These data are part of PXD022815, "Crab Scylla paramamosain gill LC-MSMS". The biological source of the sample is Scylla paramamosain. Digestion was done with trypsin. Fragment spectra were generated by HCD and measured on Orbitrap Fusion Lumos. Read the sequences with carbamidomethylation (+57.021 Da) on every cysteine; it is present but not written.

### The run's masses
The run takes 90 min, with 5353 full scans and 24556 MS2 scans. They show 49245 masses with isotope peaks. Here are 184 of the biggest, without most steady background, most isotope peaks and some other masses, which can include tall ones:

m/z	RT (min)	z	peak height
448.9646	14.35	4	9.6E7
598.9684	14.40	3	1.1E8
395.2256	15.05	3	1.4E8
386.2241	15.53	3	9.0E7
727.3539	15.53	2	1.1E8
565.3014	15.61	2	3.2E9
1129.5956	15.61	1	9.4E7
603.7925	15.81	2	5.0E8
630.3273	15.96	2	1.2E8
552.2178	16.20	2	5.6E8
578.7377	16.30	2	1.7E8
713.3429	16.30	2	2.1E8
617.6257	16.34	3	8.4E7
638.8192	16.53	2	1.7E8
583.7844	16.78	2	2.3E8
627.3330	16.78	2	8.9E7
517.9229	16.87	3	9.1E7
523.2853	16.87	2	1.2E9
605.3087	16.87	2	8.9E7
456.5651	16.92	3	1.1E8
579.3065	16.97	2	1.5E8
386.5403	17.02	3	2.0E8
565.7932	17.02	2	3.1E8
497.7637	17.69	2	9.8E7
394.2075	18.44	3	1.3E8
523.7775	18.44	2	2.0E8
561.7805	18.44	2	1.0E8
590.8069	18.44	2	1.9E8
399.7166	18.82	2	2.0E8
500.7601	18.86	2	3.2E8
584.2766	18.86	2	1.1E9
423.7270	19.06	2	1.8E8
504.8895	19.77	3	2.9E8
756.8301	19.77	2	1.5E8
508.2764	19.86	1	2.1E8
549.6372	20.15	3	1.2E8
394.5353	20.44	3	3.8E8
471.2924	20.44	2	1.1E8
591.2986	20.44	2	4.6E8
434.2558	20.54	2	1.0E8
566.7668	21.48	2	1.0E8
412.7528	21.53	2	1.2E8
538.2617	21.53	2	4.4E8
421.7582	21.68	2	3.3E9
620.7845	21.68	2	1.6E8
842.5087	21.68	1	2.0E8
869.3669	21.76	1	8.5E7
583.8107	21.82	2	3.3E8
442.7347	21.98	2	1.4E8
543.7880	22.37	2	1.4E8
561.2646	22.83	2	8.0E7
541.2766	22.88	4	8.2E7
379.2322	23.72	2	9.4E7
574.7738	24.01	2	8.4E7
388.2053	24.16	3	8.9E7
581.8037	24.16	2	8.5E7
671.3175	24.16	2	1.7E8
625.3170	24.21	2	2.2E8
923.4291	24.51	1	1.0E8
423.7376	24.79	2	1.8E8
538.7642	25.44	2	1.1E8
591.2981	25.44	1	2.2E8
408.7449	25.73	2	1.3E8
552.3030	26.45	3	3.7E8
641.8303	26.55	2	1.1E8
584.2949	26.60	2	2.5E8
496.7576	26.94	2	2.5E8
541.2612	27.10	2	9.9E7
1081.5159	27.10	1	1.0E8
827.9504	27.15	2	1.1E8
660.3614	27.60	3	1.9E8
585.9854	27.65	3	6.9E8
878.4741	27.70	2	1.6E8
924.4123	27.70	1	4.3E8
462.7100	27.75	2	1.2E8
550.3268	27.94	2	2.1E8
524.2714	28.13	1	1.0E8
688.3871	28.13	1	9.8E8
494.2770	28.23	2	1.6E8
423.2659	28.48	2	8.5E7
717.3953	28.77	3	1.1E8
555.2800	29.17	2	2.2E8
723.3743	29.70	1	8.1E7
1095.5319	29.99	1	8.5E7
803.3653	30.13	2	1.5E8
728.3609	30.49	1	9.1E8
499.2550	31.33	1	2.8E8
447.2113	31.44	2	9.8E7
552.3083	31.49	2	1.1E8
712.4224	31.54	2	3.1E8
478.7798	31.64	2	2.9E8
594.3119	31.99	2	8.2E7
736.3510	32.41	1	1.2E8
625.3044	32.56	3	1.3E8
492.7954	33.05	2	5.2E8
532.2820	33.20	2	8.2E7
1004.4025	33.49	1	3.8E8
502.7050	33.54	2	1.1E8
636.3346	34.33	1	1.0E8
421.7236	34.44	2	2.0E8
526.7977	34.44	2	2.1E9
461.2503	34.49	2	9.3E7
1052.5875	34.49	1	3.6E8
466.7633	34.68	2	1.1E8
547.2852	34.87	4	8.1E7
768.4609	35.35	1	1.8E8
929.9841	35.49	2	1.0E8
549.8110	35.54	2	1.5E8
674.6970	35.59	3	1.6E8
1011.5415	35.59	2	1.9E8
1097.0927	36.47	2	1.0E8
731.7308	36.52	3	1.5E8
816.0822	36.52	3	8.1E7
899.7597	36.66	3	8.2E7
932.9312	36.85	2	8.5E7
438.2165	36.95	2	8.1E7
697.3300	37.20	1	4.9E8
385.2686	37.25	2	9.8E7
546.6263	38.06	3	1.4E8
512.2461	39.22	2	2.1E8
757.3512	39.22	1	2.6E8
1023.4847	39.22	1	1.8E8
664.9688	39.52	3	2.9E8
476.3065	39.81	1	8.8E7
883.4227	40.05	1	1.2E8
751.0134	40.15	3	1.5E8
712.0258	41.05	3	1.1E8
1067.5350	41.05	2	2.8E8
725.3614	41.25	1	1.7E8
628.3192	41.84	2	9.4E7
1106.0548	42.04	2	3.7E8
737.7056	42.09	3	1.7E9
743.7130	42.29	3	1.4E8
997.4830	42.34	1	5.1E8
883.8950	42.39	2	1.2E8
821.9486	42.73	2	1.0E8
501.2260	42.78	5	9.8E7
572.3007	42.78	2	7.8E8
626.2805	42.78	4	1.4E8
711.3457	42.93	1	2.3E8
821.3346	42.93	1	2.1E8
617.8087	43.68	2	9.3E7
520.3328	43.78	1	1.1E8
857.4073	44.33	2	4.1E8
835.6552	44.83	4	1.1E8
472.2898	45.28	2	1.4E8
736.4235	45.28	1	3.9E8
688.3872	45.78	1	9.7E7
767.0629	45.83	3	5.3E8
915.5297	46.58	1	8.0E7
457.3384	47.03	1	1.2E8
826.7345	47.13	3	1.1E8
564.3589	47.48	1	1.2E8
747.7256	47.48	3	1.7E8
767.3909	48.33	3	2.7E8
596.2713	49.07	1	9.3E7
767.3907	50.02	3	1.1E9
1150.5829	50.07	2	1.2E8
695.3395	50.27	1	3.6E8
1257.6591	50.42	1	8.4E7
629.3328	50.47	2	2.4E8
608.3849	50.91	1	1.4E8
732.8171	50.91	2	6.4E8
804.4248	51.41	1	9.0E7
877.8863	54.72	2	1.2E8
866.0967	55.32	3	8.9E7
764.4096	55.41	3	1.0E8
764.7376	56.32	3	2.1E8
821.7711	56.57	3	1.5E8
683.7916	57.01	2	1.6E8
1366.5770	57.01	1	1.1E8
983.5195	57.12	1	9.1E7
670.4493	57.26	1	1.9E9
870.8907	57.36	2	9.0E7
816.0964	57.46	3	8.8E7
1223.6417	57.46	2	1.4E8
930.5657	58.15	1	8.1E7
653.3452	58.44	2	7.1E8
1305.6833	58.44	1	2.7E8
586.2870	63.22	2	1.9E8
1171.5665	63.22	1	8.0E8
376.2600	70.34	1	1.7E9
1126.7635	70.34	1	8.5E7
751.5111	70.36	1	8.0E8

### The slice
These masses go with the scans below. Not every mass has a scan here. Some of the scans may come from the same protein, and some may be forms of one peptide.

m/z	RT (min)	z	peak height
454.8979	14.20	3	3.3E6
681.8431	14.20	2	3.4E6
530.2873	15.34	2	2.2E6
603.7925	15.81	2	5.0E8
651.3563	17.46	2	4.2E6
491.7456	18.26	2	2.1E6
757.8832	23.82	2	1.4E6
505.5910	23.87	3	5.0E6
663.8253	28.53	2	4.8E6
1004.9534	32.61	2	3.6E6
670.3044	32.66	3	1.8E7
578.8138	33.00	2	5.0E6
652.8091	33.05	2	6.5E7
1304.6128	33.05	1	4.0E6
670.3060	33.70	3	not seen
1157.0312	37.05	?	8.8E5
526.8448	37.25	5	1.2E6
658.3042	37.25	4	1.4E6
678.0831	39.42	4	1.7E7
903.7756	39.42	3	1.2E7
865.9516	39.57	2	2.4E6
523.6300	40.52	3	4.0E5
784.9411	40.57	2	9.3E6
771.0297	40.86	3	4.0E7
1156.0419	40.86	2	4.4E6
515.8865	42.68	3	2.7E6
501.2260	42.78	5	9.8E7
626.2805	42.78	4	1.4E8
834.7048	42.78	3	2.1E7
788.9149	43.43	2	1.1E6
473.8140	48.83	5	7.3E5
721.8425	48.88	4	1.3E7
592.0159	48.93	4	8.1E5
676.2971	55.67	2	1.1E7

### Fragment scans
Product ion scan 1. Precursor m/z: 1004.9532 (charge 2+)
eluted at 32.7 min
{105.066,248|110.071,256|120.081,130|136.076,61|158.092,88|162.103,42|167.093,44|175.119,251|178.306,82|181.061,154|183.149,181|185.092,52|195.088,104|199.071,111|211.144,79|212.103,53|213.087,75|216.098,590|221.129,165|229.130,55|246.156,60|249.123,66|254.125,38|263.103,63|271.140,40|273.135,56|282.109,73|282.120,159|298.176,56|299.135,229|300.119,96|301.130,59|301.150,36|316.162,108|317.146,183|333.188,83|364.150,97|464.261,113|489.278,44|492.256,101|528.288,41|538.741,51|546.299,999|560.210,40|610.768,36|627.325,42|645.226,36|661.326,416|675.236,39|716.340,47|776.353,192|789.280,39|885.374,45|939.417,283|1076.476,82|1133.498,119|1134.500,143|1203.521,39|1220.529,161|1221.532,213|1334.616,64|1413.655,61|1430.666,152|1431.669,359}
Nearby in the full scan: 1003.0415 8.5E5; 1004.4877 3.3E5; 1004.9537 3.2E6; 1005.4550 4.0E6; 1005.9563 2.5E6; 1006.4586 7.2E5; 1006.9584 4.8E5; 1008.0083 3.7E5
Rank 1: SQTFDPLSGHYDDGGVSAR
Assignment confidence: 0.99
Source protein: Hemocyanin subunit 1 (A0A0U1ZVT9)
Assignments: [(175.12, "y1"), (246.16, "y2"), (333.19, "y3"), (489.28, "y5"), (546.30, "y6"), (661.33, "y7"), (776.35, "y8"), (939.42, "y9"), (1076.48, "y10"), (538.74, "y10(2+)"), (1133.50, "y11"), (1220.53, "y12"), (610.77, "y12(2+)"), (1430.67, "y14"), (216.10, "b2"), (317.15, "b3"), (158.09, "y1-NH3"), (229.13, "y2-NH3"), (316.16, "y3-NH3"), (528.29, "y6-H2O"), (199.07, "b2-NH3"), (299.14, "b3-H2O"), (300.12, "b3-NH3"), (167.09, "int GH-CO"), (183.15, "int PL-CO"), (185.09, "int DP-CO"), (195.09, "int GH"), (211.14, "int PL"), (213.09, "int DP"), (221.13, "int TF-CO"), (249.12, "int TF"), (263.10, "int FD"), (273.14, "int HY-CO"), (282.12, "int SGH"), (298.18, "int PLS"), (301.13, "int HY"), (301.15, "int GGVS"), (364.15, "int TFD"), (492.26, "int PLSGH"), (110.07, "H immonium"), (120.08, "F immonium"), (136.08, "Y immonium"), (1134.50, "y11 isotope"), (1221.53, "y12 isotope")]

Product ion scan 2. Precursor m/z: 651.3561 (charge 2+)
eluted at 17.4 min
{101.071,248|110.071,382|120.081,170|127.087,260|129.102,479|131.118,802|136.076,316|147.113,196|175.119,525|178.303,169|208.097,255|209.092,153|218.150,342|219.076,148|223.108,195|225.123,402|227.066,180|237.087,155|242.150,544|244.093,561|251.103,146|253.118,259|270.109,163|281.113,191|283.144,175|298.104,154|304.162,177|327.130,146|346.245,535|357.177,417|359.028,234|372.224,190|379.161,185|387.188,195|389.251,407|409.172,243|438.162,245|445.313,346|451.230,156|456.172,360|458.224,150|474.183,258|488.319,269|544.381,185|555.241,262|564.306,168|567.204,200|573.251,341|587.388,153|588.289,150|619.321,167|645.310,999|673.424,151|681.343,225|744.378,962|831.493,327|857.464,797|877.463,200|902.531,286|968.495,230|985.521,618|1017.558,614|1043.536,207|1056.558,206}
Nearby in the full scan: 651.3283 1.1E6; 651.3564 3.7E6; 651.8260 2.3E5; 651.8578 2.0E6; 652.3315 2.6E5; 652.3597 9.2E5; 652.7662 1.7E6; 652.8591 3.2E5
Rank 1: no reliable match

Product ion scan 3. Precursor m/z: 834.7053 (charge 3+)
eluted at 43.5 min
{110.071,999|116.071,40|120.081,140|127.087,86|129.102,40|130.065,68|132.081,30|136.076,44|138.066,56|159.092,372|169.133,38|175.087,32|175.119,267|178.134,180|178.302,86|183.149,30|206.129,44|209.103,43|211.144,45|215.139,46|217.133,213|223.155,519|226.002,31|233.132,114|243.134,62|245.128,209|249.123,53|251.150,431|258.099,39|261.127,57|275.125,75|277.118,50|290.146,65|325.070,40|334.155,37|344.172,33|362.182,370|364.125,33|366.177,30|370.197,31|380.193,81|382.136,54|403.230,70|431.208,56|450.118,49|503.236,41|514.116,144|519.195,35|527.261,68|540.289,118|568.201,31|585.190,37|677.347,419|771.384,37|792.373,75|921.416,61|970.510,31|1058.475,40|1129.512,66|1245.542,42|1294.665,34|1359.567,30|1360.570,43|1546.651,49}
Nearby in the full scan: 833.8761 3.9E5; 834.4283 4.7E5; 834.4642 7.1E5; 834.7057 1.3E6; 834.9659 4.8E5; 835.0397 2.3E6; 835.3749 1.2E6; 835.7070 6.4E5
Rank 1: HLEFPFWWDDAHEDHHIDR
Assignment confidence: 0.99
Source protein: Hemocyanin subunit 1 (A0A0U1ZVT9)
Assignments: [(175.12, "y1"), (290.15, "y2"), (403.23, "y3"), (540.29, "y4"), (677.35, "y5"), (792.37, "y6"), (921.42, "y7"), (1058.48, "y8"), (1129.51, "y9"), (1359.57, "y11"), (251.15, "b2"), (380.19, "b3"), (527.26, "b4"), (771.38, "b6"), (362.18, "b3-H2O"), (223.16, "a2"), (209.10, "int AH"), (215.14, "int LE-CO"), (217.13, "int FP-CO"), (243.13, "int LE"), (245.13, "int FP"), (249.12, "int EF-CO"), (275.13, "int HH"), (277.12, "int EF"), (334.16, "int FW"), (364.13, "int HED-H2O"), (366.18, "int HID"), (382.14, "int HED"), (431.21, "int PFW"), (503.24, "int DHHI"), (519.20, "int HEDH"), (110.07, "H immonium"), (120.08, "F immonium"), (159.09, "W immonium"), (1360.57, "y11 isotope")]

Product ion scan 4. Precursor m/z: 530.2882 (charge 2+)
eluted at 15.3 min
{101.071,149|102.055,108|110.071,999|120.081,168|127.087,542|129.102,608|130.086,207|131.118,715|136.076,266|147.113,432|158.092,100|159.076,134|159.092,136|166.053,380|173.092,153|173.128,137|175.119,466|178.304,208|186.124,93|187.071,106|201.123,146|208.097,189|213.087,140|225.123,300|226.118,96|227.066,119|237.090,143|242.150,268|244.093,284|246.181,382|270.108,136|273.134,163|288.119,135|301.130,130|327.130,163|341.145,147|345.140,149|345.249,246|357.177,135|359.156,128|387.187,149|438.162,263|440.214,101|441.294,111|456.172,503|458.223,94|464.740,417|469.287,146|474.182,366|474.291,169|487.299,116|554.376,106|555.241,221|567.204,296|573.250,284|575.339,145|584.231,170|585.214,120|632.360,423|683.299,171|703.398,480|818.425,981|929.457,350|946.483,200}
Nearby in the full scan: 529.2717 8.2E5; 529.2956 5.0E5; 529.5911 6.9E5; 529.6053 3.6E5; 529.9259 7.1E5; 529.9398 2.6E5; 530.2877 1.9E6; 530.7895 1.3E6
Rank 1: IQDAGTEVVK
Assignment confidence: 0.99
Source protein: Malate dehydrogenase, mitochondrial (O3P69_005965, A0AAW0U470)
Assignments: [(147.11, "y1"), (246.18, "y2"), (345.25, "y3"), (474.29, "y4"), (575.34, "y5"), (632.36, "y6"), (703.40, "y7"), (818.43, "y8"), (946.48, "y9"), (242.15, "b2"), (357.18, "b3"), (129.10, "y1-H2O"), (130.09, "y1-NH3"), (929.46, "y9-NH3"), (464.74, "y9-H2O(2+)"), (225.12, "b2-NH3"), (244.09, "int DAG"), (270.11, "int GTE-H2O"), (288.12, "int GTE"), (345.14, "int DAGT"), (359.16, "int AGTE"), (387.19, "int GTEV"), (101.07, "Q immonium"), (102.06, "E immonium")]

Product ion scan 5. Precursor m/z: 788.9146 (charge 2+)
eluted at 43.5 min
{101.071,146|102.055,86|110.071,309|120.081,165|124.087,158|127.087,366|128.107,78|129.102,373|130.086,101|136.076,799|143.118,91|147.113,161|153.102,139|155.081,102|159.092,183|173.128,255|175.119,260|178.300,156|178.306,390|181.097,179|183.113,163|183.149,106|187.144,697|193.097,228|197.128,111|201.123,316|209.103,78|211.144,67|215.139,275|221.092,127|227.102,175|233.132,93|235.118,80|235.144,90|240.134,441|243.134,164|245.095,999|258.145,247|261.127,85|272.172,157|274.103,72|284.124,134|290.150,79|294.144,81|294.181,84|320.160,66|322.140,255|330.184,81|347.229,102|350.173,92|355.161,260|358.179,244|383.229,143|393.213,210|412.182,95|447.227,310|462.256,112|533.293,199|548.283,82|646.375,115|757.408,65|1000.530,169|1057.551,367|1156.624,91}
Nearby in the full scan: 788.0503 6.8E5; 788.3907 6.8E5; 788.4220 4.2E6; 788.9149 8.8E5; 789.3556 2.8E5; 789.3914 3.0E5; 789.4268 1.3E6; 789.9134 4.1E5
Rank 1: VTGYVGPEQLADSLK
Assignment confidence: 0.99
Source protein: Malate dehydrogenase, mitochondrial (O3P69_005965, A0AAW0U470)
Assignments: [(147.11, "y1"), (347.23, "y3"), (462.26, "y4"), (533.29, "y5"), (646.38, "y6"), (1000.53, "y9"), (1057.55, "y10"), (1156.62, "y11"), (201.12, "b2"), (258.15, "b3"), (129.10, "y1-H2O"), (130.09, "y1-NH3"), (757.41, "y7-NH3"), (183.11, "b2-H2O"), (240.13, "b3-H2O"), (173.13, "a2"), (274.10, "int ADS"), (284.12, "int GPE"), (320.16, "int GYV"), (322.14, "int TGY"), (355.16, "int PEQ"), (412.18, "int GPEQ"), (101.07, "Q immonium"), (102.06, "E immonium"), (136.08, "Y immonium")]

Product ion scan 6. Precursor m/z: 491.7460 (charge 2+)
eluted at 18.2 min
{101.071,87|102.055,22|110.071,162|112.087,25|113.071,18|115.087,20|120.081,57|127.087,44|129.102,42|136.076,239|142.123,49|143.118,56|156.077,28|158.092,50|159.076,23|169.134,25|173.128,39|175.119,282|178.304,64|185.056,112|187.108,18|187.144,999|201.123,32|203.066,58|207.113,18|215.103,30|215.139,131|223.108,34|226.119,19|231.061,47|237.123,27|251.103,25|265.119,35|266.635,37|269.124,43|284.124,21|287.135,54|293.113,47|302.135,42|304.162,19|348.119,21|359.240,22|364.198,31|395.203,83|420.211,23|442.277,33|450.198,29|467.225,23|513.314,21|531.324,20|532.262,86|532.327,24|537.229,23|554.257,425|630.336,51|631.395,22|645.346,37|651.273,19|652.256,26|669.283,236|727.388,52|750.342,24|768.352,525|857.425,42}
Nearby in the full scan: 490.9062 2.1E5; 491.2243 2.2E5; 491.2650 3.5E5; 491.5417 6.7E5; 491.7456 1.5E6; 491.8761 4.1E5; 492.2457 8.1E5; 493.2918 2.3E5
Rank 1: TIVDSYER
Assignment confidence: 0.99
Source protein: MPN domain-containing protein (O3P69_002907, A0AAW0UPV8)
Assignments: [(175.12, "y1"), (304.16, "y2"), (467.23, "y3"), (554.26, "y4"), (669.28, "y5"), (768.35, "y6"), (215.14, "b2"), (158.09, "y1-NH3"), (287.14, "y2-NH3"), (450.20, "y3-NH3"), (537.23, "y4-NH3"), (651.27, "y5-H2O"), (652.26, "y5-NH3"), (750.34, "y6-H2O"), (187.14, "a2"), (185.06, "int DS-H2O"), (187.11, "int VD-CO"), (203.07, "int DS"), (215.10, "int VD"), (223.11, "int SY-CO"), (251.10, "int SY"), (265.12, "int YE-CO"), (284.12, "int VDS-H2O"), (293.11, "int YE"), (302.14, "int VDS"), (102.06, "E immonium"), (112.09, "R-NH3 immonium"), (136.08, "Y immonium")]

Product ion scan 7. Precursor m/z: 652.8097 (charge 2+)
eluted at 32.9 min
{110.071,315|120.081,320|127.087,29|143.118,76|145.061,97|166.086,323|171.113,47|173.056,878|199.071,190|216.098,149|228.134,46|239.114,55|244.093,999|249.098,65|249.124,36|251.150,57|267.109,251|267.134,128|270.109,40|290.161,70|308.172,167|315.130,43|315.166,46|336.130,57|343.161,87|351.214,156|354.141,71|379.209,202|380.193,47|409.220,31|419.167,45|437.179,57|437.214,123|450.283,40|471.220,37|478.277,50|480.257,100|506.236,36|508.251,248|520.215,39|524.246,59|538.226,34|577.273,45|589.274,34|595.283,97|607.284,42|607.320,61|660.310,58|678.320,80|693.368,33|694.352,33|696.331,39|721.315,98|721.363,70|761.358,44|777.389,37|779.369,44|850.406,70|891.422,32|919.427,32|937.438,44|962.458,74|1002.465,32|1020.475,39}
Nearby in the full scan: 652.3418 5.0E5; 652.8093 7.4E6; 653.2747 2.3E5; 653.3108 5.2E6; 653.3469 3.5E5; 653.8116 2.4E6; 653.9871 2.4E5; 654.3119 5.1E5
Rank 1: DGAVAGLHESTTF
Assignment confidence: 0.99
Source protein: Hemocyanin subunit 1 (A0A0U1ZVT9)
Assignments: [(166.09, "y1"), (267.13, "y2"), (721.32, "y6"), (891.42, "y8"), (962.46, "y9"), (173.06, "b2"), (244.09, "b3"), (343.16, "b4"), (471.22, "b6"), (721.36, "b8"), (850.41, "b9"), (937.44, "b10"), (249.12, "y2-H2O"), (919.43, "b10-H2O"), (1020.48, "b11-H2O"), (145.06, "a2"), (216.10, "a3"), (315.17, "a4"), (693.37, "a8"), (143.12, "int AV-CO"), (171.11, "int AV"), (228.13, "int GAV"), (239.11, "int HE-CO"), (249.10, "int HE-H2O"), (251.15, "int LH"), (267.11, "int HE"), (308.17, "int GLH"), (336.13, "int HES-H2O"), (354.14, "int HES"), (379.21, "int AGLH"), (380.19, "int LHE"), (437.21, "int GLHE"), (110.07, "H immonium"), (120.08, "F immonium")]

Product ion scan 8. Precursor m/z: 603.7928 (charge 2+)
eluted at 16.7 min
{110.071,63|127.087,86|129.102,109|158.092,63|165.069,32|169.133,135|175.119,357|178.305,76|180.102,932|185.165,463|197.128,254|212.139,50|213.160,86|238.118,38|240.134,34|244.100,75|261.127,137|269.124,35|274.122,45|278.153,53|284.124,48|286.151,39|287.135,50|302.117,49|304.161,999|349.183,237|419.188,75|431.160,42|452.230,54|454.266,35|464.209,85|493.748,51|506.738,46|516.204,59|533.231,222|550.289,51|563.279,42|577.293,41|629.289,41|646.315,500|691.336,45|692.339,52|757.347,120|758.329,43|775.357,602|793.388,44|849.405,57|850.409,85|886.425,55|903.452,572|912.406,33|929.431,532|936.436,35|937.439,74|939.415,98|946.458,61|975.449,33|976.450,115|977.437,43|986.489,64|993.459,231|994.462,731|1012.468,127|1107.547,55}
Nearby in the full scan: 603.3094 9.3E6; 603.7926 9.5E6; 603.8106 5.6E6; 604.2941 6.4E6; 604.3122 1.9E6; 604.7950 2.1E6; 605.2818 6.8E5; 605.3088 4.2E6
Rank 1: LM(+15.99)K(+43.01)ELNDER
Assignment confidence: 0.80
Also possible: (+43.01)-LM(+15.99)KELNDER - 0.10
Source protein: Hemocyanin subunit 1 (A0A0U1ZVT9)
Assignments (top candidate): [(175.12, "y1"), (304.16, "y2"), (419.19, "y3"), (533.23, "y4"), (646.32, "y5"), (775.36, "y6"), (946.46, "y7"), (261.13, "b2"), (158.09, "y1-NH3"), (286.15, "y2-H2O"), (287.14, "y2-NH3"), (516.20, "y4-NH3"), (629.29, "y5-NH3"), (757.35, "y6-H2O"), (758.33, "y6-NH3"), (929.43, "y7-NH3"), (197.13, "b2-CH4SO")]

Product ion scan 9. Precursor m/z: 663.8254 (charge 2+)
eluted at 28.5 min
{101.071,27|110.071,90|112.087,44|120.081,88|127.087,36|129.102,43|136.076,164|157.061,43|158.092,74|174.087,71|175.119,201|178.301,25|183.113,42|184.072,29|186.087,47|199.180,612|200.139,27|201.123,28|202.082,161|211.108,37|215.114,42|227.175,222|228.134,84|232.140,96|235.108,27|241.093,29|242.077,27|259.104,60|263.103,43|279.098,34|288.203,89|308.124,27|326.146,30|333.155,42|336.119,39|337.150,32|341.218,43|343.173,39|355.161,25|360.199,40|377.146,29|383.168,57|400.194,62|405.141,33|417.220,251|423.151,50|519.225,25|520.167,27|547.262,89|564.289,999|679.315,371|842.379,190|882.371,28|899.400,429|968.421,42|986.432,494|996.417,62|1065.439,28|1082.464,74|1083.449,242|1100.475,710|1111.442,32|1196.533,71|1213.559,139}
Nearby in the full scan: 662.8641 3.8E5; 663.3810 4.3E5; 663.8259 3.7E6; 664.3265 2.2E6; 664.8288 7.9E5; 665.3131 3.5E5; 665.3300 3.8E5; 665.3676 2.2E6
Rank 1: ILNSGYDFGQGR
Assignment confidence: 0.99
Source protein: ATP synthase subunit gamma (O3P69_007972, A0AAW0T0H7)
Assignments: [(175.12, "y1"), (232.14, "y2"), (360.20, "y3"), (417.22, "y4"), (564.29, "y5"), (679.32, "y6"), (842.38, "y7"), (899.40, "y8"), (986.43, "y9"), (1100.48, "y10"), (1213.56, "y11"), (227.18, "b2"), (341.22, "b3"), (158.09, "y1-NH3"), (215.11, "y2-NH3"), (343.17, "y3-NH3"), (400.19, "y4-NH3"), (547.26, "y5-NH3"), (882.37, "y8-NH3"), (968.42, "y9-H2O"), (1082.46, "y10-H2O"), (1083.45, "y10-NH3"), (1196.53, "y11-NH3"), (199.18, "a2"), (174.09, "int NS-CO"), (184.07, "int NS-H2O"), (186.09, "int GQ"), (200.14, "int LN-CO"), (202.08, "int NS"), (228.13, "int LN"), (235.11, "int DF-CO"), (241.09, "int NSG-H2O"), (259.10, "int NSG"), (263.10, "int DF"), (279.10, "int YD"), (308.12, "int SGY"), (333.16, "int FGQ"), (336.12, "int GYD"), (423.15, "int SGYD"), (101.07, "Q immonium"), (112.09, "R-NH3 immonium"), (120.08, "F immonium"), (136.08, "Y immonium")]

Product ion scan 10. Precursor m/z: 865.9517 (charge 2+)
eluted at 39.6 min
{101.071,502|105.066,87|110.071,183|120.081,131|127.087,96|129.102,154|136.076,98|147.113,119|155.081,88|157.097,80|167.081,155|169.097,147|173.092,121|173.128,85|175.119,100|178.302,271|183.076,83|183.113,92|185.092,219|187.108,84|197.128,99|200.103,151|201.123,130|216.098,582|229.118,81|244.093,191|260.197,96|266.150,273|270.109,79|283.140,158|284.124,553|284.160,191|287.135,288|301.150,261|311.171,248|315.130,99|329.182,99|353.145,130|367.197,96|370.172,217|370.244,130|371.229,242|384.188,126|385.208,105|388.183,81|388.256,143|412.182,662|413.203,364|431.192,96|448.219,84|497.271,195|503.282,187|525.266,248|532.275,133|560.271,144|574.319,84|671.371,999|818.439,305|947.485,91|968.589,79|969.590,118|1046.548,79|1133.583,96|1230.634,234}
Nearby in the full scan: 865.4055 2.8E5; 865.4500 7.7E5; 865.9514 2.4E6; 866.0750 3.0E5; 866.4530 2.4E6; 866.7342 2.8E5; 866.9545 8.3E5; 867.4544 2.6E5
Rank 1: ISQATPSVEFPADQLK
Assignment confidence: 0.99
Source protein: Malate dehydrogenase, mitochondrial (O3P69_005965, A0AAW0U470)
Assignments: [(147.11, "y1"), (260.20, "y2"), (388.26, "y3"), (503.28, "y4"), (574.32, "y5"), (671.37, "y6"), (818.44, "y7"), (947.49, "y8"), (1046.55, "y9"), (1133.58, "y10"), (1230.63, "y11"), (201.12, "b2"), (329.18, "b3"), (129.10, "y1-H2O"), (370.24, "y3-H2O"), (371.23, "y3-NH3"), (183.11, "b2-H2O"), (311.17, "b3-H2O"), (173.13, "a2"), (266.15, "int PSV-H2O"), (283.14, "int QAT-H2O"), (284.12, "int PAD"), (284.16, "int PSV"), (287.14, "int SQA"), (301.15, "int QAT"), (315.13, "int ADQ"), (385.21, "int TPSV"), (388.18, "int SQAT"), (412.18, "int PADQ"), (413.20, "int PSVE"), (431.19, "int FPAD"), (525.27, "int PADQL"), (560.27, "int PSVEF"), (101.07, "Q immonium"), (120.08, "F immonium")]

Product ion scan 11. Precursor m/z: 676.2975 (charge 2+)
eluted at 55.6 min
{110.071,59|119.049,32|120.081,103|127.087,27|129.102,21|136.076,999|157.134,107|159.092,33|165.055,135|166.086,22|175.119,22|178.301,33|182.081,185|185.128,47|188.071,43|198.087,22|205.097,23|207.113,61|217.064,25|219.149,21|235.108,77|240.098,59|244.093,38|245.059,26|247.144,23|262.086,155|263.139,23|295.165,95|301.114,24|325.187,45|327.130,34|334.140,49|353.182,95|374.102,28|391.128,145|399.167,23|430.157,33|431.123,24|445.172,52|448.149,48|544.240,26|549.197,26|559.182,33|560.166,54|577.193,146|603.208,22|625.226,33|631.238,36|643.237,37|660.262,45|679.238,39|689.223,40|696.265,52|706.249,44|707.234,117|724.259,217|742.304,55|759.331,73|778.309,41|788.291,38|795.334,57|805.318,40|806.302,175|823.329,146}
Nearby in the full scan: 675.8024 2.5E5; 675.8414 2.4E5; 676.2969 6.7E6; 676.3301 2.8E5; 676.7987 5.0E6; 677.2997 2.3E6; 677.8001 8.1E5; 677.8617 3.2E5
Rank 1: M(+15.99)NEGEFVYAIY
Assignment confidence: 0.50
Also possible: M(+15.99)NEGEFVYALY - 0.50
Source protein: Hemocyanin subunit 1 (A0A0U1ZVT9)
Assignments (top candidate): [(182.08, "y1"), (295.17, "y2"), (262.09, "b2"), (391.13, "b3"), (448.15, "b4"), (577.19, "b5"), (724.26, "b6"), (823.33, "b7"), (198.09, "b2-CH4SO"), (245.06, "b2-NH3"), (327.13, "b3-CH4SO"), (374.10, "b3-NH3"), (431.12, "b4-NH3"), (559.18, "b5-H2O"), (560.17, "b5-NH3"), (660.26, "b6-CH4SO"), (706.25, "b6-H2O"), (707.23, "b6-NH3"), (759.33, "b7-CH4SO"), (805.32, "b7-H2O"), (806.30, "b7-NH3"), (549.20, "a5"), (696.27, "a6"), (795.33, "a7"), (157.13, "int AI-CO"), (185.13, "int AI"), (207.11, "int YA-CO"), (219.15, "int FV-CO"), (235.11, "int YA"), (244.09, "int NE"), (247.14, "int FV"), (263.14, "int VY"), (301.11, "int NEG"), (334.14, "int GEF"), (430.16, "int NEGE"), (120.08, "F immonium"), (136.08, "Y immonium")]

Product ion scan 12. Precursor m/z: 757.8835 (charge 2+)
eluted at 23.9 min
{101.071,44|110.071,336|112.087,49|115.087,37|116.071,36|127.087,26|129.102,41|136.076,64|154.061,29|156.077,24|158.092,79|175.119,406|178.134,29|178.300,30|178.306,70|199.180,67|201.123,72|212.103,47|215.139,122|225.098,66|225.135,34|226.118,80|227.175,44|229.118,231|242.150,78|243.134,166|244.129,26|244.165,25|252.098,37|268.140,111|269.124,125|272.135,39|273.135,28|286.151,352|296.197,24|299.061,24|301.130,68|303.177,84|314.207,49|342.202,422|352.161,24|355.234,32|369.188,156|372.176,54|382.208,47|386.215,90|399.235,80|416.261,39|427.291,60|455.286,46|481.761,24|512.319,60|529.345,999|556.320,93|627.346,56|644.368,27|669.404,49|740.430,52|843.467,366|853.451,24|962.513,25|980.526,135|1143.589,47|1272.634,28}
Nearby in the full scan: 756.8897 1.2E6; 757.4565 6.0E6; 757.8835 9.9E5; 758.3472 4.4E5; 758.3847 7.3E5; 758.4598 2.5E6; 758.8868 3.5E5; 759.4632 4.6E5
Rank 1: LEEYHSSLGLPNR
Assignment confidence: 0.99
Source protein: Hemocyanin subunit 1 (A0A0U1ZVT9)
Assignments: [(175.12, "y1"), (386.22, "y3"), (556.32, "y5"), (669.40, "y6"), (843.47, "y8"), (980.53, "y9"), (1143.59, "y10"), (1272.63, "y11"), (243.13, "b2"), (372.18, "b3"), (158.09, "y1-NH3"), (272.14, "y2-NH3"), (369.19, "y3-NH3"), (962.51, "y9-H2O"), (481.76, "y9-H2O(2+)"), (215.14, "a2"), (382.21, "int GLPN"), (110.07, "H immonium"), (112.09, "R-NH3 immonium"), (136.08, "Y immonium")]

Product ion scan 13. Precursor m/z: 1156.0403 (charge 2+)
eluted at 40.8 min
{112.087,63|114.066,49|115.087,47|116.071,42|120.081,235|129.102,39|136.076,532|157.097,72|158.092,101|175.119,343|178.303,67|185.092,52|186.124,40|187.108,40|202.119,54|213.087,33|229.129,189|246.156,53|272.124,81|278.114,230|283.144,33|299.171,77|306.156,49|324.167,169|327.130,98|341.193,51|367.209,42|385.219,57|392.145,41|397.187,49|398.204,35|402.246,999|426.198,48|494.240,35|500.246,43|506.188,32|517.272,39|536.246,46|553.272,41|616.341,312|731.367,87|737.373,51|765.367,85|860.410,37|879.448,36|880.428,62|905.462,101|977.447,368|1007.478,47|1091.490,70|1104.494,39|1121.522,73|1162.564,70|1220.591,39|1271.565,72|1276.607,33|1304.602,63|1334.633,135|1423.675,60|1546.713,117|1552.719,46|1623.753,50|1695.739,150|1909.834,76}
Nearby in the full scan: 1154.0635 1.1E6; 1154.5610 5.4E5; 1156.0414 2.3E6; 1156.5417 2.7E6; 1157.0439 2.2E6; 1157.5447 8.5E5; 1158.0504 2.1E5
Rank 1: GGYFPSRPDNVNFEDVDGVAR
Assignment confidence: 0.99
Source protein: Hemocyanin subunit 1 (A0A0U1ZVT9)
Assignments: [(175.12, "y1"), (246.16, "y2"), (402.25, "y4"), (517.27, "y5"), (616.34, "y6"), (731.37, "y7"), (860.41, "y8"), (1007.48, "y9"), (1121.52, "y10"), (1220.59, "y11"), (1334.63, "y12"), (1546.71, "y14"), (278.11, "b3"), (765.37, "b7"), (977.45, "b9"), (1091.49, "b10"), (1304.60, "b12"), (1695.74, "b15"), (1909.83, "b17"), (158.09, "y1-NH3"), (229.13, "y2-NH3"), (385.22, "y4-NH3"), (500.25, "y5-NH3"), (1104.49, "y10-NH3"), (737.37, "a7"), (1276.61, "a12"), (129.10, "int GV-CO"), (157.10, "int GV"), (185.09, "int PS"), (213.09, "int PD"), (272.12, "int VDG"), (327.13, "int PDN"), (341.19, "int PSR"), (392.15, "int FED"), (426.20, "int PDNV"), (506.19, "int NFED"), (553.27, "int PSRPD"), (112.09, "R-NH3 immonium"), (120.08, "F immonium"), (136.08, "Y immonium")]

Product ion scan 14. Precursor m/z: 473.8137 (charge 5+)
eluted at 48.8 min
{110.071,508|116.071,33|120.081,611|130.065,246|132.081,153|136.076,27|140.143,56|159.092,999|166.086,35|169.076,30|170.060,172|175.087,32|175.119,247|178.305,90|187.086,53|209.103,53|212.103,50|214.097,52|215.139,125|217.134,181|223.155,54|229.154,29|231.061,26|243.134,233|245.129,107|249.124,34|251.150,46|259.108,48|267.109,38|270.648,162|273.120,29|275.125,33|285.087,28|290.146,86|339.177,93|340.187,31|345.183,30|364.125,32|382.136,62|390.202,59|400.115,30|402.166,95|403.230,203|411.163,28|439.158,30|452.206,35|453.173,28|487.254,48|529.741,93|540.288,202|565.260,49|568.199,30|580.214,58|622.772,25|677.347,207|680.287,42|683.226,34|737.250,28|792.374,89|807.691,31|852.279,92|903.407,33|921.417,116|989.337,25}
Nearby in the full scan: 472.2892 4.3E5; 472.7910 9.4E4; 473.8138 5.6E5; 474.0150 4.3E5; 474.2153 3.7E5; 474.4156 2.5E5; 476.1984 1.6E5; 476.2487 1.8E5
Compared with scan 3, the neutral mass is about 137.06 Da lighter. The peaks in common include scan 3's y1, y2, y3, y4, y5, y6 and y7. Shifted by that mass: that scan's b3 to 243.13 (b2 here), b4 to 390.20 (b3 here).
Rank 1: LEFPFWWDDAHEDHHIDR
Assignment confidence: 0.99
Source protein: Hemocyanin subunit 1 (A0A0U1ZVT9)
Assignments: [(175.12, "y1"), (290.15, "y2"), (403.23, "y3"), (540.29, "y4"), (270.65, "y4(2+)"), (677.35, "y5"), (339.18, "y5(2+)"), (792.37, "y6"), (921.42, "y7"), (529.74, "y8(2+)"), (565.26, "y9(2+)"), (622.77, "y10(2+)"), (680.29, "y11(2+)"), (243.13, "b2"), (390.20, "b3"), (487.25, "b4"), (273.12, "y2-NH3"), (903.41, "y7-H2O"), (452.21, "y7-H2O(2+)"), (215.14, "a2"), (209.10, "int AH"), (217.13, "int FP-CO"), (223.16, "int HI-CO"), (231.06, "int DD"), (245.13, "int FP"), (251.15, "int HI"), (267.11, "int HE"), (275.13, "int HH"), (364.13, "int HED-H2O"), (382.14, "int HED"), (439.16, "int DDAH"), (453.17, "int DAHE"), (110.07, "H immonium"), (120.08, "F immonium"), (159.09, "W immonium")]

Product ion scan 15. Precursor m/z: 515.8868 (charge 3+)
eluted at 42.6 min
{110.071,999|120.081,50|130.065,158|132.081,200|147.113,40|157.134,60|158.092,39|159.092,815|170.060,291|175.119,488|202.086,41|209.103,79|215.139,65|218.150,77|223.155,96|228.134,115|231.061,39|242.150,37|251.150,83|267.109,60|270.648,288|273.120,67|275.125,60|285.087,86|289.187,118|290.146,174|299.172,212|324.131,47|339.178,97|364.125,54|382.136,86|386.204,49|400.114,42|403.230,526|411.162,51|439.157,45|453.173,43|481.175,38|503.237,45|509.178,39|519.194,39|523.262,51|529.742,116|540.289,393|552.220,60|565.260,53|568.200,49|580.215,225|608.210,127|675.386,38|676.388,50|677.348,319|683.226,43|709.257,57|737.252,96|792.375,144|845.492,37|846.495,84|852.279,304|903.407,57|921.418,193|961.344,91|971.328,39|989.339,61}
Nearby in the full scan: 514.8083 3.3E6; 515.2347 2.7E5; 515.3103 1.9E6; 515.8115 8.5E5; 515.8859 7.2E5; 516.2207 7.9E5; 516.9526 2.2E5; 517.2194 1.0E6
Against scan 14, this peptide measures about 819.39 Da lighter. Recurring here: scan 14's y4, y4(2+), y5, y5(2+), y6, y7, y8(2+) and y9(2+).
Rank 1: WDDAHEDHHIDR
Assignment confidence: 0.99
Source protein: Hemocyanin subunit 1 (A0A0U1ZVT9)
Assignments: [(175.12, "y1"), (290.15, "y2"), (403.23, "y3"), (540.29, "y4"), (270.65, "y4(2+)"), (677.35, "y5"), (339.18, "y5(2+)"), (792.38, "y6"), (921.42, "y7"), (529.74, "y8(2+)"), (565.26, "y9(2+)"), (158.09, "y1-NH3"), (273.12, "y2-NH3"), (386.20, "y3-NH3"), (523.26, "y4-NH3"), (903.41, "y7-H2O"), (209.10, "int AH"), (223.16, "int HI-CO"), (231.06, "int DD"), (251.15, "int HI"), (267.11, "int HE"), (275.13, "int HH"), (324.13, "int DAH"), (364.13, "int HED-H2O"), (382.14, "int HED"), (439.16, "int DDAH"), (453.17, "int DAHE"), (503.24, "int DHHI"), (519.19, "int HEDH"), (110.07, "H immonium"), (159.09, "W immonium")]

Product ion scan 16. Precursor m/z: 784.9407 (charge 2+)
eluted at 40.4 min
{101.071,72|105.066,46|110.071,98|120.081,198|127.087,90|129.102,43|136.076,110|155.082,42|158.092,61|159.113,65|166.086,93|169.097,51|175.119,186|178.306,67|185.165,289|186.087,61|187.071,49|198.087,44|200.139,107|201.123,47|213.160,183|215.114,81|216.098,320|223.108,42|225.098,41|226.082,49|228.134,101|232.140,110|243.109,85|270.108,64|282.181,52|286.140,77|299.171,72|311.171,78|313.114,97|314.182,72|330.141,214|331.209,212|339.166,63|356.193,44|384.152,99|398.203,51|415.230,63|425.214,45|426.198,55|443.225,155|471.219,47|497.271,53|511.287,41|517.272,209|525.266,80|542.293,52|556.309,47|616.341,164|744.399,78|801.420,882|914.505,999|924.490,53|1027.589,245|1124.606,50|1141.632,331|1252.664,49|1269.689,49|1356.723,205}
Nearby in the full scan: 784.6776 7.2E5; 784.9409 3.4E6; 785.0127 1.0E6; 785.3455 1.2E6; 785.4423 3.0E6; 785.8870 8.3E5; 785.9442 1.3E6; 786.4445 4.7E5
Rank 1: VLSQNIIGQVGEVGR
Assignment confidence: 0.99
Source protein: ATP synthase subunit gamma (O3P69_007972, A0AAW0T0H7)
Assignments: [(175.12, "y1"), (232.14, "y2"), (331.21, "y3"), (517.27, "y5"), (616.34, "y6"), (744.40, "y7"), (801.42, "y8"), (914.51, "y9"), (1027.59, "y10"), (1141.63, "y11"), (1269.69, "y12"), (1356.72, "y13"), (213.16, "b2"), (542.29, "b5"), (158.09, "y1-NH3"), (215.11, "y2-NH3"), (314.18, "y3-NH3"), (443.23, "y4-NH3"), (1124.61, "y11-NH3"), (1252.66, "y12-NH3"), (282.18, "b3-H2O"), (525.27, "b5-NH3"), (185.17, "a2"), (186.09, "int GQ"), (187.07, "int GE"), (198.09, "int SQ-H2O"), (200.14, "int NI-CO"), (201.12, "int LS"), (216.10, "int SQ"), (228.13, "int NI"), (243.11, "int QN"), (286.14, "int VGE"), (299.17, "int IGQ"), (330.14, "int SQN"), (356.19, "int QNI"), (101.07, "Q immonium")]

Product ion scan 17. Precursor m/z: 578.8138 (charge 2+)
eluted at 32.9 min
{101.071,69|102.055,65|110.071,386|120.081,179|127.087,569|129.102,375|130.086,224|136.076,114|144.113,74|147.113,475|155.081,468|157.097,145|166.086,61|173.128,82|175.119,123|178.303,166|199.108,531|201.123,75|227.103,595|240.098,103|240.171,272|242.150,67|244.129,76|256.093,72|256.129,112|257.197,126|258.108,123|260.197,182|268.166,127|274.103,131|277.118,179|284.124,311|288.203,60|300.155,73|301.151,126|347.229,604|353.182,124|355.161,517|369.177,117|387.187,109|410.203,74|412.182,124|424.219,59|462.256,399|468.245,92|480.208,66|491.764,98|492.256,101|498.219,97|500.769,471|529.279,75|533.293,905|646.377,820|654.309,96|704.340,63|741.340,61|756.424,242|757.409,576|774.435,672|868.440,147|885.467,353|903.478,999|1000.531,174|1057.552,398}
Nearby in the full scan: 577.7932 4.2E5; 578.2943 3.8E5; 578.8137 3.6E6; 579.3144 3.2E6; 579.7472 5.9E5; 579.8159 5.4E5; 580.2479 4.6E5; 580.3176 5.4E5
Against scan 5, this peptide measures about 420.20 Da lighter. The peaks in common include scan 5's y1, y3, y4, y5, y6, y9 and y10.
Rank 1: VGPEQLADSLK
Assignment confidence: 0.99
Source protein: Malate dehydrogenase, mitochondrial (O3P69_005965, A0AAW0U470)
Assignments: [(147.11, "y1"), (260.20, "y2"), (347.23, "y3"), (462.26, "y4"), (533.29, "y5"), (646.38, "y6"), (774.44, "y7"), (903.48, "y8"), (1000.53, "y9"), (500.77, "y9(2+)"), (1057.55, "y10"), (529.28, "y10(2+)"), (157.10, "b2"), (130.09, "y1-NH3"), (756.42, "y7-H2O"), (757.41, "y7-NH3"), (885.47, "y8-H2O"), (491.76, "y9-H2O(2+)"), (492.26, "y9-NH3(2+)"), (129.10, "a2"), (127.09, "int GP-CO"), (155.08, "int GP"), (173.13, "int SL-CO"), (199.11, "int PE-CO"), (201.12, "int SL"), (227.10, "int PE"), (240.10, "int EQ-H2O"), (242.15, "int QL"), (256.09, "int ADS-H2O"), (258.11, "int EQ"), (274.10, "int ADS"), (284.12, "int GPE"), (300.16, "int LAD"), (355.16, "int PEQ"), (387.19, "int LADS"), (412.18, "int GPEQ"), (468.25, "int PEQL"), (654.31, "int PEQLAD"), (101.07, "Q immonium"), (102.06, "E immonium")]

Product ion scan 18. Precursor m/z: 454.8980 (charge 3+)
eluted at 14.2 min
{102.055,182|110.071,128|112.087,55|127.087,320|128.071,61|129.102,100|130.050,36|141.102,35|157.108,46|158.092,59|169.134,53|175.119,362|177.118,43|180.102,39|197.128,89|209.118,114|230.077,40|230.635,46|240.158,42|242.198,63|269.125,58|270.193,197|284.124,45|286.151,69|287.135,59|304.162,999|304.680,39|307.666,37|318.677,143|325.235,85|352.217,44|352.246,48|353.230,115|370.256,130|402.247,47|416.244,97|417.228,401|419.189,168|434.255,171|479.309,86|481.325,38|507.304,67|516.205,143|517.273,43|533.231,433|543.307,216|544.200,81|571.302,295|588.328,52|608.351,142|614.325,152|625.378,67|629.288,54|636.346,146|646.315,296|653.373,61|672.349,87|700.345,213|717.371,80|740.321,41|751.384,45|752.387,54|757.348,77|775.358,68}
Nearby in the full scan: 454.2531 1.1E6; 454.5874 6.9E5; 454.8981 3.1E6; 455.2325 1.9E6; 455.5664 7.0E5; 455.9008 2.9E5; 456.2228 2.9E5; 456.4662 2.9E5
Rank 1: none found

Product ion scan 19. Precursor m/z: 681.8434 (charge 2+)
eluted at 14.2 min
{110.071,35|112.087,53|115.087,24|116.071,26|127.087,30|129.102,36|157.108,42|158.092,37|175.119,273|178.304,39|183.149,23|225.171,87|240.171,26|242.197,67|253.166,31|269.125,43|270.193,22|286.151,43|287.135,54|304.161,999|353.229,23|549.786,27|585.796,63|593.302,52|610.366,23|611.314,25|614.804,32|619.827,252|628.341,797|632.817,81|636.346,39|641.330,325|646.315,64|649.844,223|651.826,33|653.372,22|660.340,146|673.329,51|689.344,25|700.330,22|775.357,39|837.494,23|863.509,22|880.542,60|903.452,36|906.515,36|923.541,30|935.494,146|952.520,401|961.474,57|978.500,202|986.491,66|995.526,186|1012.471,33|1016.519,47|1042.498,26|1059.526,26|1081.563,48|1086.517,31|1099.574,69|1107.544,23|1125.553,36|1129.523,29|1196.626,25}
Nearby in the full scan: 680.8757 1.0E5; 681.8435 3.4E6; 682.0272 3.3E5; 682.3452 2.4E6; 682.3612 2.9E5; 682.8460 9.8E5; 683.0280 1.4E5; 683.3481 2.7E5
Rank 1: RLM(+15.99)K(+43.01)ELNDER
Assignment confidence: 0.85
Also possible: other - 0.15
Source protein: Hemocyanin subunit 1 (A0A0U1ZVT9)
Assignments: [(175.12, "y1"), (304.16, "y2"), (646.32, "y5"), (775.36, "y6"), (270.19, "b2"), (1059.53, "b8"), (157.11, "y1-H2O"), (158.09, "y1-NH3"), (286.15, "y2-H2O"), (287.14, "y2-NH3"), (253.17, "b2-NH3"), (353.23, "b3-CH4SO"), (653.37, "b5-CH4SO"), (995.53, "b8-CH4SO"), (1042.50, "b8-NH3"), (242.20, "a2"), (649.84, "prec-CH4SO(2+)"), (673.33, "prec-NH3(2+)"), (112.09, "R-NH3 immonium")]

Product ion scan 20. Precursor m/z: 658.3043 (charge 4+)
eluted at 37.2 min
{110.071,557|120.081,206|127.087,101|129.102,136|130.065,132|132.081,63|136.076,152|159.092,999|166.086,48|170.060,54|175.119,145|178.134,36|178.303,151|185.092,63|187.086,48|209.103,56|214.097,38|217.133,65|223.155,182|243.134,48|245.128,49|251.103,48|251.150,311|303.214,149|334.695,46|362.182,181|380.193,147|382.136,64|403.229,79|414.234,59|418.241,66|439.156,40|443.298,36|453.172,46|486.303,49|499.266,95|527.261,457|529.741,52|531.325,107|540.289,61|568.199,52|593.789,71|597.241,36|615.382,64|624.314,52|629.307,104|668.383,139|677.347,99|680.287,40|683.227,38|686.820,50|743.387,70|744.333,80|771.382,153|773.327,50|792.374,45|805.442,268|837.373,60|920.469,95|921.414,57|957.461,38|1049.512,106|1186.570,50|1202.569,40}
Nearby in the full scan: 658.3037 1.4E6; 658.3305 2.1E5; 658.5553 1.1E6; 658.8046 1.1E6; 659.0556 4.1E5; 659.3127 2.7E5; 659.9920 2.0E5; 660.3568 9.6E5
Against scan 3, the neutral mass is about 128.09 Da heavier. The peaks in common include scan 3's b2, b3, b4 and b6. Moved by the same mass: scan 3's y1 to 303.21 (y2 here), y2 to 418.24 (y3 here), y3 to 531.33 (y4 here), y4 to 668.38 (y5 here), y5 to 805.44 (y6 here).
Rank 1: HLEFPFWWDDAHEDHHIDRK
Assignment confidence: 0.99
Source protein: Hemocyanin subunit 1 (A0A0U1ZVT9)
Assignments: [(303.21, "y2"), (418.24, "y3"), (531.33, "y4"), (668.38, "y5"), (334.70, "y5(2+)"), (805.44, "y6"), (403.23, "y6(2+)"), (920.47, "y7"), (1049.51, "y8"), (1186.57, "y9"), (593.79, "y9(2+)"), (629.31, "y10(2+)"), (686.82, "y11(2+)"), (744.33, "y12(2+)"), (837.37, "y13(2+)"), (251.15, "b2"), (380.19, "b3"), (527.26, "b4"), (624.31, "b5"), (771.38, "b6"), (957.46, "b7"), (129.10, "y1-H2O"), (921.41, "y14-H2O(2+)"), (362.18, "b3-H2O"), (223.16, "a2"), (499.27, "a4"), (743.39, "a6"), (209.10, "int AH"), (217.13, "int FP-CO"), (243.13, "int LE"), (245.13, "int FP"), (382.14, "int HED"), (439.16, "int DDAH"), (453.17, "int DAHE"), (110.07, "H immonium"), (120.08, "F immonium"), (159.09, "W immonium")]

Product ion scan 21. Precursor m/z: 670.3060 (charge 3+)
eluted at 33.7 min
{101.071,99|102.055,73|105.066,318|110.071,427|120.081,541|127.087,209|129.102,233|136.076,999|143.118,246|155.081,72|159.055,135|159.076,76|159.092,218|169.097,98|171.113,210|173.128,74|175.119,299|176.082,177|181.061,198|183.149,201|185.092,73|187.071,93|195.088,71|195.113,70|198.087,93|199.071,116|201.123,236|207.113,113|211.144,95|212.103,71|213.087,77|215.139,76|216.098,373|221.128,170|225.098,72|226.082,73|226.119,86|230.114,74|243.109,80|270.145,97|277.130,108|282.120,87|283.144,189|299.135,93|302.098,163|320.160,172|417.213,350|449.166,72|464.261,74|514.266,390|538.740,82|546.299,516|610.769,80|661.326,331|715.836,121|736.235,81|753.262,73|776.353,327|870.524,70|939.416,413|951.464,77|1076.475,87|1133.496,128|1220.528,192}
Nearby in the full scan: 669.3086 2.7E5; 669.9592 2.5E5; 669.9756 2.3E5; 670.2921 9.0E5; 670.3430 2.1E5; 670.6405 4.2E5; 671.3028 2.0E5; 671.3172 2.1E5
Same neutral mass as scan 1, at another charge. Shared peaks include that scan's y7, y8, y9, y10, y10(2+), y11, y12 and y12(2+).
Rank 1: SQTFDPLSGHYDDGGVSAR
Assignment confidence: 0.99
Source protein: Hemocyanin subunit 1 (A0A0U1ZVT9)
Assignments: [(175.12, "y1"), (546.30, "y6"), (661.33, "y7"), (776.35, "y8"), (939.42, "y9"), (1076.48, "y10"), (538.74, "y10(2+)"), (1133.50, "y11"), (1220.53, "y12"), (610.77, "y12(2+)"), (715.84, "y14(2+)"), (216.10, "b2"), (198.09, "b2-H2O"), (199.07, "b2-NH3"), (299.14, "b3-H2O"), (159.08, "int SA"), (173.13, "int LS-CO"), (183.15, "int PL-CO"), (185.09, "int DP-CO"), (195.09, "int GH"), (201.12, "int LS"), (211.14, "int PL"), (212.10, "int QT-H2O"), (213.09, "int DP"), (230.11, "int QT"), (282.12, "int SGH"), (101.07, "Q immonium"), (110.07, "H immonium"), (120.08, "F immonium"), (136.08, "Y immonium")]

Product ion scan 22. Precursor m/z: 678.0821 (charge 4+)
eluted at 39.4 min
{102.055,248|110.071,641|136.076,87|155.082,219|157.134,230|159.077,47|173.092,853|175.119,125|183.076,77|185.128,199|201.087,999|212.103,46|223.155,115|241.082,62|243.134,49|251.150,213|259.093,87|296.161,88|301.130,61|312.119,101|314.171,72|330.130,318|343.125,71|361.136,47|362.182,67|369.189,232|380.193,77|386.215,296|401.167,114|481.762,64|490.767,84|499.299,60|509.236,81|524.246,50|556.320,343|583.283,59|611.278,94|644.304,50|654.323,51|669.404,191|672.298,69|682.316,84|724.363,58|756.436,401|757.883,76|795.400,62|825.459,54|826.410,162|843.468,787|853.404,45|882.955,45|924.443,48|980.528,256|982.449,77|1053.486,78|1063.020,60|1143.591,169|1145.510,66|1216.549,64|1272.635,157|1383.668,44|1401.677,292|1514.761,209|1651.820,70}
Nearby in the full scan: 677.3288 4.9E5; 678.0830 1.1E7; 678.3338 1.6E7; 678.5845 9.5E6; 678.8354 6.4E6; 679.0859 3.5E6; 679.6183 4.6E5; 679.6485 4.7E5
Relative to scan 12, this peptide measures about 1194.55 Da heavier. The peaks in common include that scan's y1, y3, y5, y6, y8, y9, y10 and y11.
Rank 1: AEEALASGSELHLEEYHSSLGLPNR
Assignment confidence: 0.99
Source protein: Hemocyanin subunit 1 (A0A0U1ZVT9)
Assignments: [(175.12, "y1"), (386.22, "y3"), (499.30, "y4"), (556.32, "y5"), (669.40, "y6"), (756.44, "y7"), (843.47, "y8"), (980.53, "y9"), (490.77, "y9(2+)"), (1143.59, "y10"), (1272.64, "y11"), (1401.68, "y12"), (1514.76, "y13"), (757.88, "y13(2+)"), (1651.82, "y14"), (826.41, "y14(2+)"), (882.96, "y15(2+)"), (1063.02, "y19(2+)"), (201.09, "b2"), (330.13, "b3"), (401.17, "b4"), (369.19, "y3-NH3"), (825.46, "y8-H2O"), (481.76, "y9-H2O(2+)"), (1383.67, "y12-H2O"), (183.08, "b2-H2O"), (312.12, "b3-H2O"), (173.09, "a2"), (157.13, "int AL-CO"), (159.08, "int AS"), (185.13, "int AL"), (212.10, "int PN"), (223.16, "int LH-CO"), (241.08, "int EE-H2O"), (243.13, "int EL"), (251.15, "int LH"), (259.09, "int EE"), (296.16, "int EAL-H2O"), (301.13, "int YH"), (314.17, "int EAL"), (361.14, "int SGSE"), (362.18, "int ELH-H2O"), (380.19, "int ELH"), (509.24, "int HLEE"), (102.06, "E immonium"), (110.07, "H immonium"), (136.08, "Y immonium")]

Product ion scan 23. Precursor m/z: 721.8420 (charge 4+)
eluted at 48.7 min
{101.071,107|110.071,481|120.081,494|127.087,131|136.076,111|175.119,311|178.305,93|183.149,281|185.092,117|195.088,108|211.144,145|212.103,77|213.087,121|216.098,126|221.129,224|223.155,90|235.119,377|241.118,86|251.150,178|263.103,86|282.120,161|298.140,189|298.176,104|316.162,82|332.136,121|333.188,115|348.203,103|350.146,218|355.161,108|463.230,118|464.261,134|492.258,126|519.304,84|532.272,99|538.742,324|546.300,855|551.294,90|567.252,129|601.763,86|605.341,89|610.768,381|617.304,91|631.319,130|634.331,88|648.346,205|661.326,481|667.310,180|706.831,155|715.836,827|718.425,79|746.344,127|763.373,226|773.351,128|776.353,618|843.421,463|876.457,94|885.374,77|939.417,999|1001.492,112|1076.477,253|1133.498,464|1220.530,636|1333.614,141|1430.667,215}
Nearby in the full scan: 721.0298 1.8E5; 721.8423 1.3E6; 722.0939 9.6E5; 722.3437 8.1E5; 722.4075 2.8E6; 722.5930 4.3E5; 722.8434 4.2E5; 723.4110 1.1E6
Rank 1: no reliable match

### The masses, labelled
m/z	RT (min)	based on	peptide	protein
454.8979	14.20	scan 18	unassigned	-
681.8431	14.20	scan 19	RLM(+15.99)K(+43.01)ELNDER	Hemocyanin subunit 1 (A0A0U1ZVT9)
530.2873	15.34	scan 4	IQDAGTEVVK	Malate dehydrogenase, mitochondrial (A0AAW0U470)
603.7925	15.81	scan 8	LM(+15.99)K(+43.01)ELNDER (site uncertain)	Hemocyanin subunit 1 (A0A0U1ZVT9)
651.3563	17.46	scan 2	unassigned	-
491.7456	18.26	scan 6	TIVDSYER	MPN domain-containing protein (A0AAW0UPV8)
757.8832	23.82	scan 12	LEEYHSSLGLPNR	Hemocyanin subunit 1 (A0A0U1ZVT9)
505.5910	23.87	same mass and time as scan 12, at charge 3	LEEYHSSLGLPNR	Hemocyanin subunit 1 (A0A0U1ZVT9)
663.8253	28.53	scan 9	ILNSGYDFGQGR	ATP synthase subunit gamma (A0AAW0T0H7)
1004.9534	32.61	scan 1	SQTFDPLSGHYDDGGVSAR	Hemocyanin subunit 1 (A0A0U1ZVT9)
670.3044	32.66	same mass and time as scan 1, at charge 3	SQTFDPLSGHYDDGGVSAR	Hemocyanin subunit 1 (A0A0U1ZVT9)
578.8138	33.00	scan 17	VGPEQLADSLK	Malate dehydrogenase, mitochondrial (A0AAW0U470)
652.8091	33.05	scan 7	DGAVAGLHESTTF	Hemocyanin subunit 1 (A0A0U1ZVT9)
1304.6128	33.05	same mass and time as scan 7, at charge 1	DGAVAGLHESTTF	Hemocyanin subunit 1 (A0A0U1ZVT9)
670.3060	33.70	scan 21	SQTFDPLSGHYDDGGVSAR	Hemocyanin subunit 1 (A0A0U1ZVT9)
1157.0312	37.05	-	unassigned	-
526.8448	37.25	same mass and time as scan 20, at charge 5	HLEFPFWWDDAHEDHHIDRK	Hemocyanin subunit 1 (A0A0U1ZVT9)
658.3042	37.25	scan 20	HLEFPFWWDDAHEDHHIDRK	Hemocyanin subunit 1 (A0A0U1ZVT9)
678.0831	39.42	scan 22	AEEALASGSELHLEEYHSSLGLPNR	Hemocyanin subunit 1 (A0A0U1ZVT9)
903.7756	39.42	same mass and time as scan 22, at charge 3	AEEALASGSELHLEEYHSSLGLPNR	Hemocyanin subunit 1 (A0A0U1ZVT9)
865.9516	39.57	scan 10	ISQATPSVEFPADQLK	Malate dehydrogenase, mitochondrial (A0AAW0U470)
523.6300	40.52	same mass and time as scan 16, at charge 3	VLSQNIIGQVGEVGR	ATP synthase subunit gamma (A0AAW0T0H7)
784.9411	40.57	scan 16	VLSQNIIGQVGEVGR	ATP synthase subunit gamma (A0AAW0T0H7)
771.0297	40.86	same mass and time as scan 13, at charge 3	GGYFPSRPDNVNFEDVDGVAR	Hemocyanin subunit 1 (A0A0U1ZVT9)
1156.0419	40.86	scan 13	GGYFPSRPDNVNFEDVDGVAR	Hemocyanin subunit 1 (A0A0U1ZVT9)
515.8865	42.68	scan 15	WDDAHEDHHIDR	Hemocyanin subunit 1 (A0A0U1ZVT9)
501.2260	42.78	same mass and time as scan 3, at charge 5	HLEFPFWWDDAHEDHHIDR	Hemocyanin subunit 1 (A0A0U1ZVT9)
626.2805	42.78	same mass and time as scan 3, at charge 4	HLEFPFWWDDAHEDHHIDR	Hemocyanin subunit 1 (A0A0U1ZVT9)
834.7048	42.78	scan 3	HLEFPFWWDDAHEDHHIDR	Hemocyanin subunit 1 (A0A0U1ZVT9)
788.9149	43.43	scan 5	VTGYVGPEQLADSLK	Malate dehydrogenase, mitochondrial (A0AAW0U470)
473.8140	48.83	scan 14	LEFPFWWDDAHEDHHIDR	Hemocyanin subunit 1 (A0A0U1ZVT9)
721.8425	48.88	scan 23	unassigned	-
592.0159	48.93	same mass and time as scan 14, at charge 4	LEFPFWWDDAHEDHHIDR	Hemocyanin subunit 1 (A0A0U1ZVT9)
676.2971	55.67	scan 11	M(+15.99)NEGEFVYAIY (I or L uncertain)	Hemocyanin subunit 1 (A0A0U1ZVT9)

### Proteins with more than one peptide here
- Scans 1, 3, 7, 8, 11, 12, 13, 14, 15, 19, 20, 21 and 22: 12 peptides of Hemocyanin subunit 1 (A0A0U1ZVT9). These scans cover residues 58-86, 132-142, 220-239, 288-308, 566-590 and 615-627 of its 676 residues.
- Scans 4, 5, 10 and 17: 4 peptides of Malate dehydrogenase, mitochondrial (O3P69_005965, A0AAW0U470). These scans cover residues 80-94, 211-226 and 232-241 of its 412 residues.
- Scans 9 and 16: 2 peptides of ATP synthase subunit gamma (O3P69_007972, A0AAW0T0H7). These scans cover residues 136-150 and 165-176 of its 289 residues.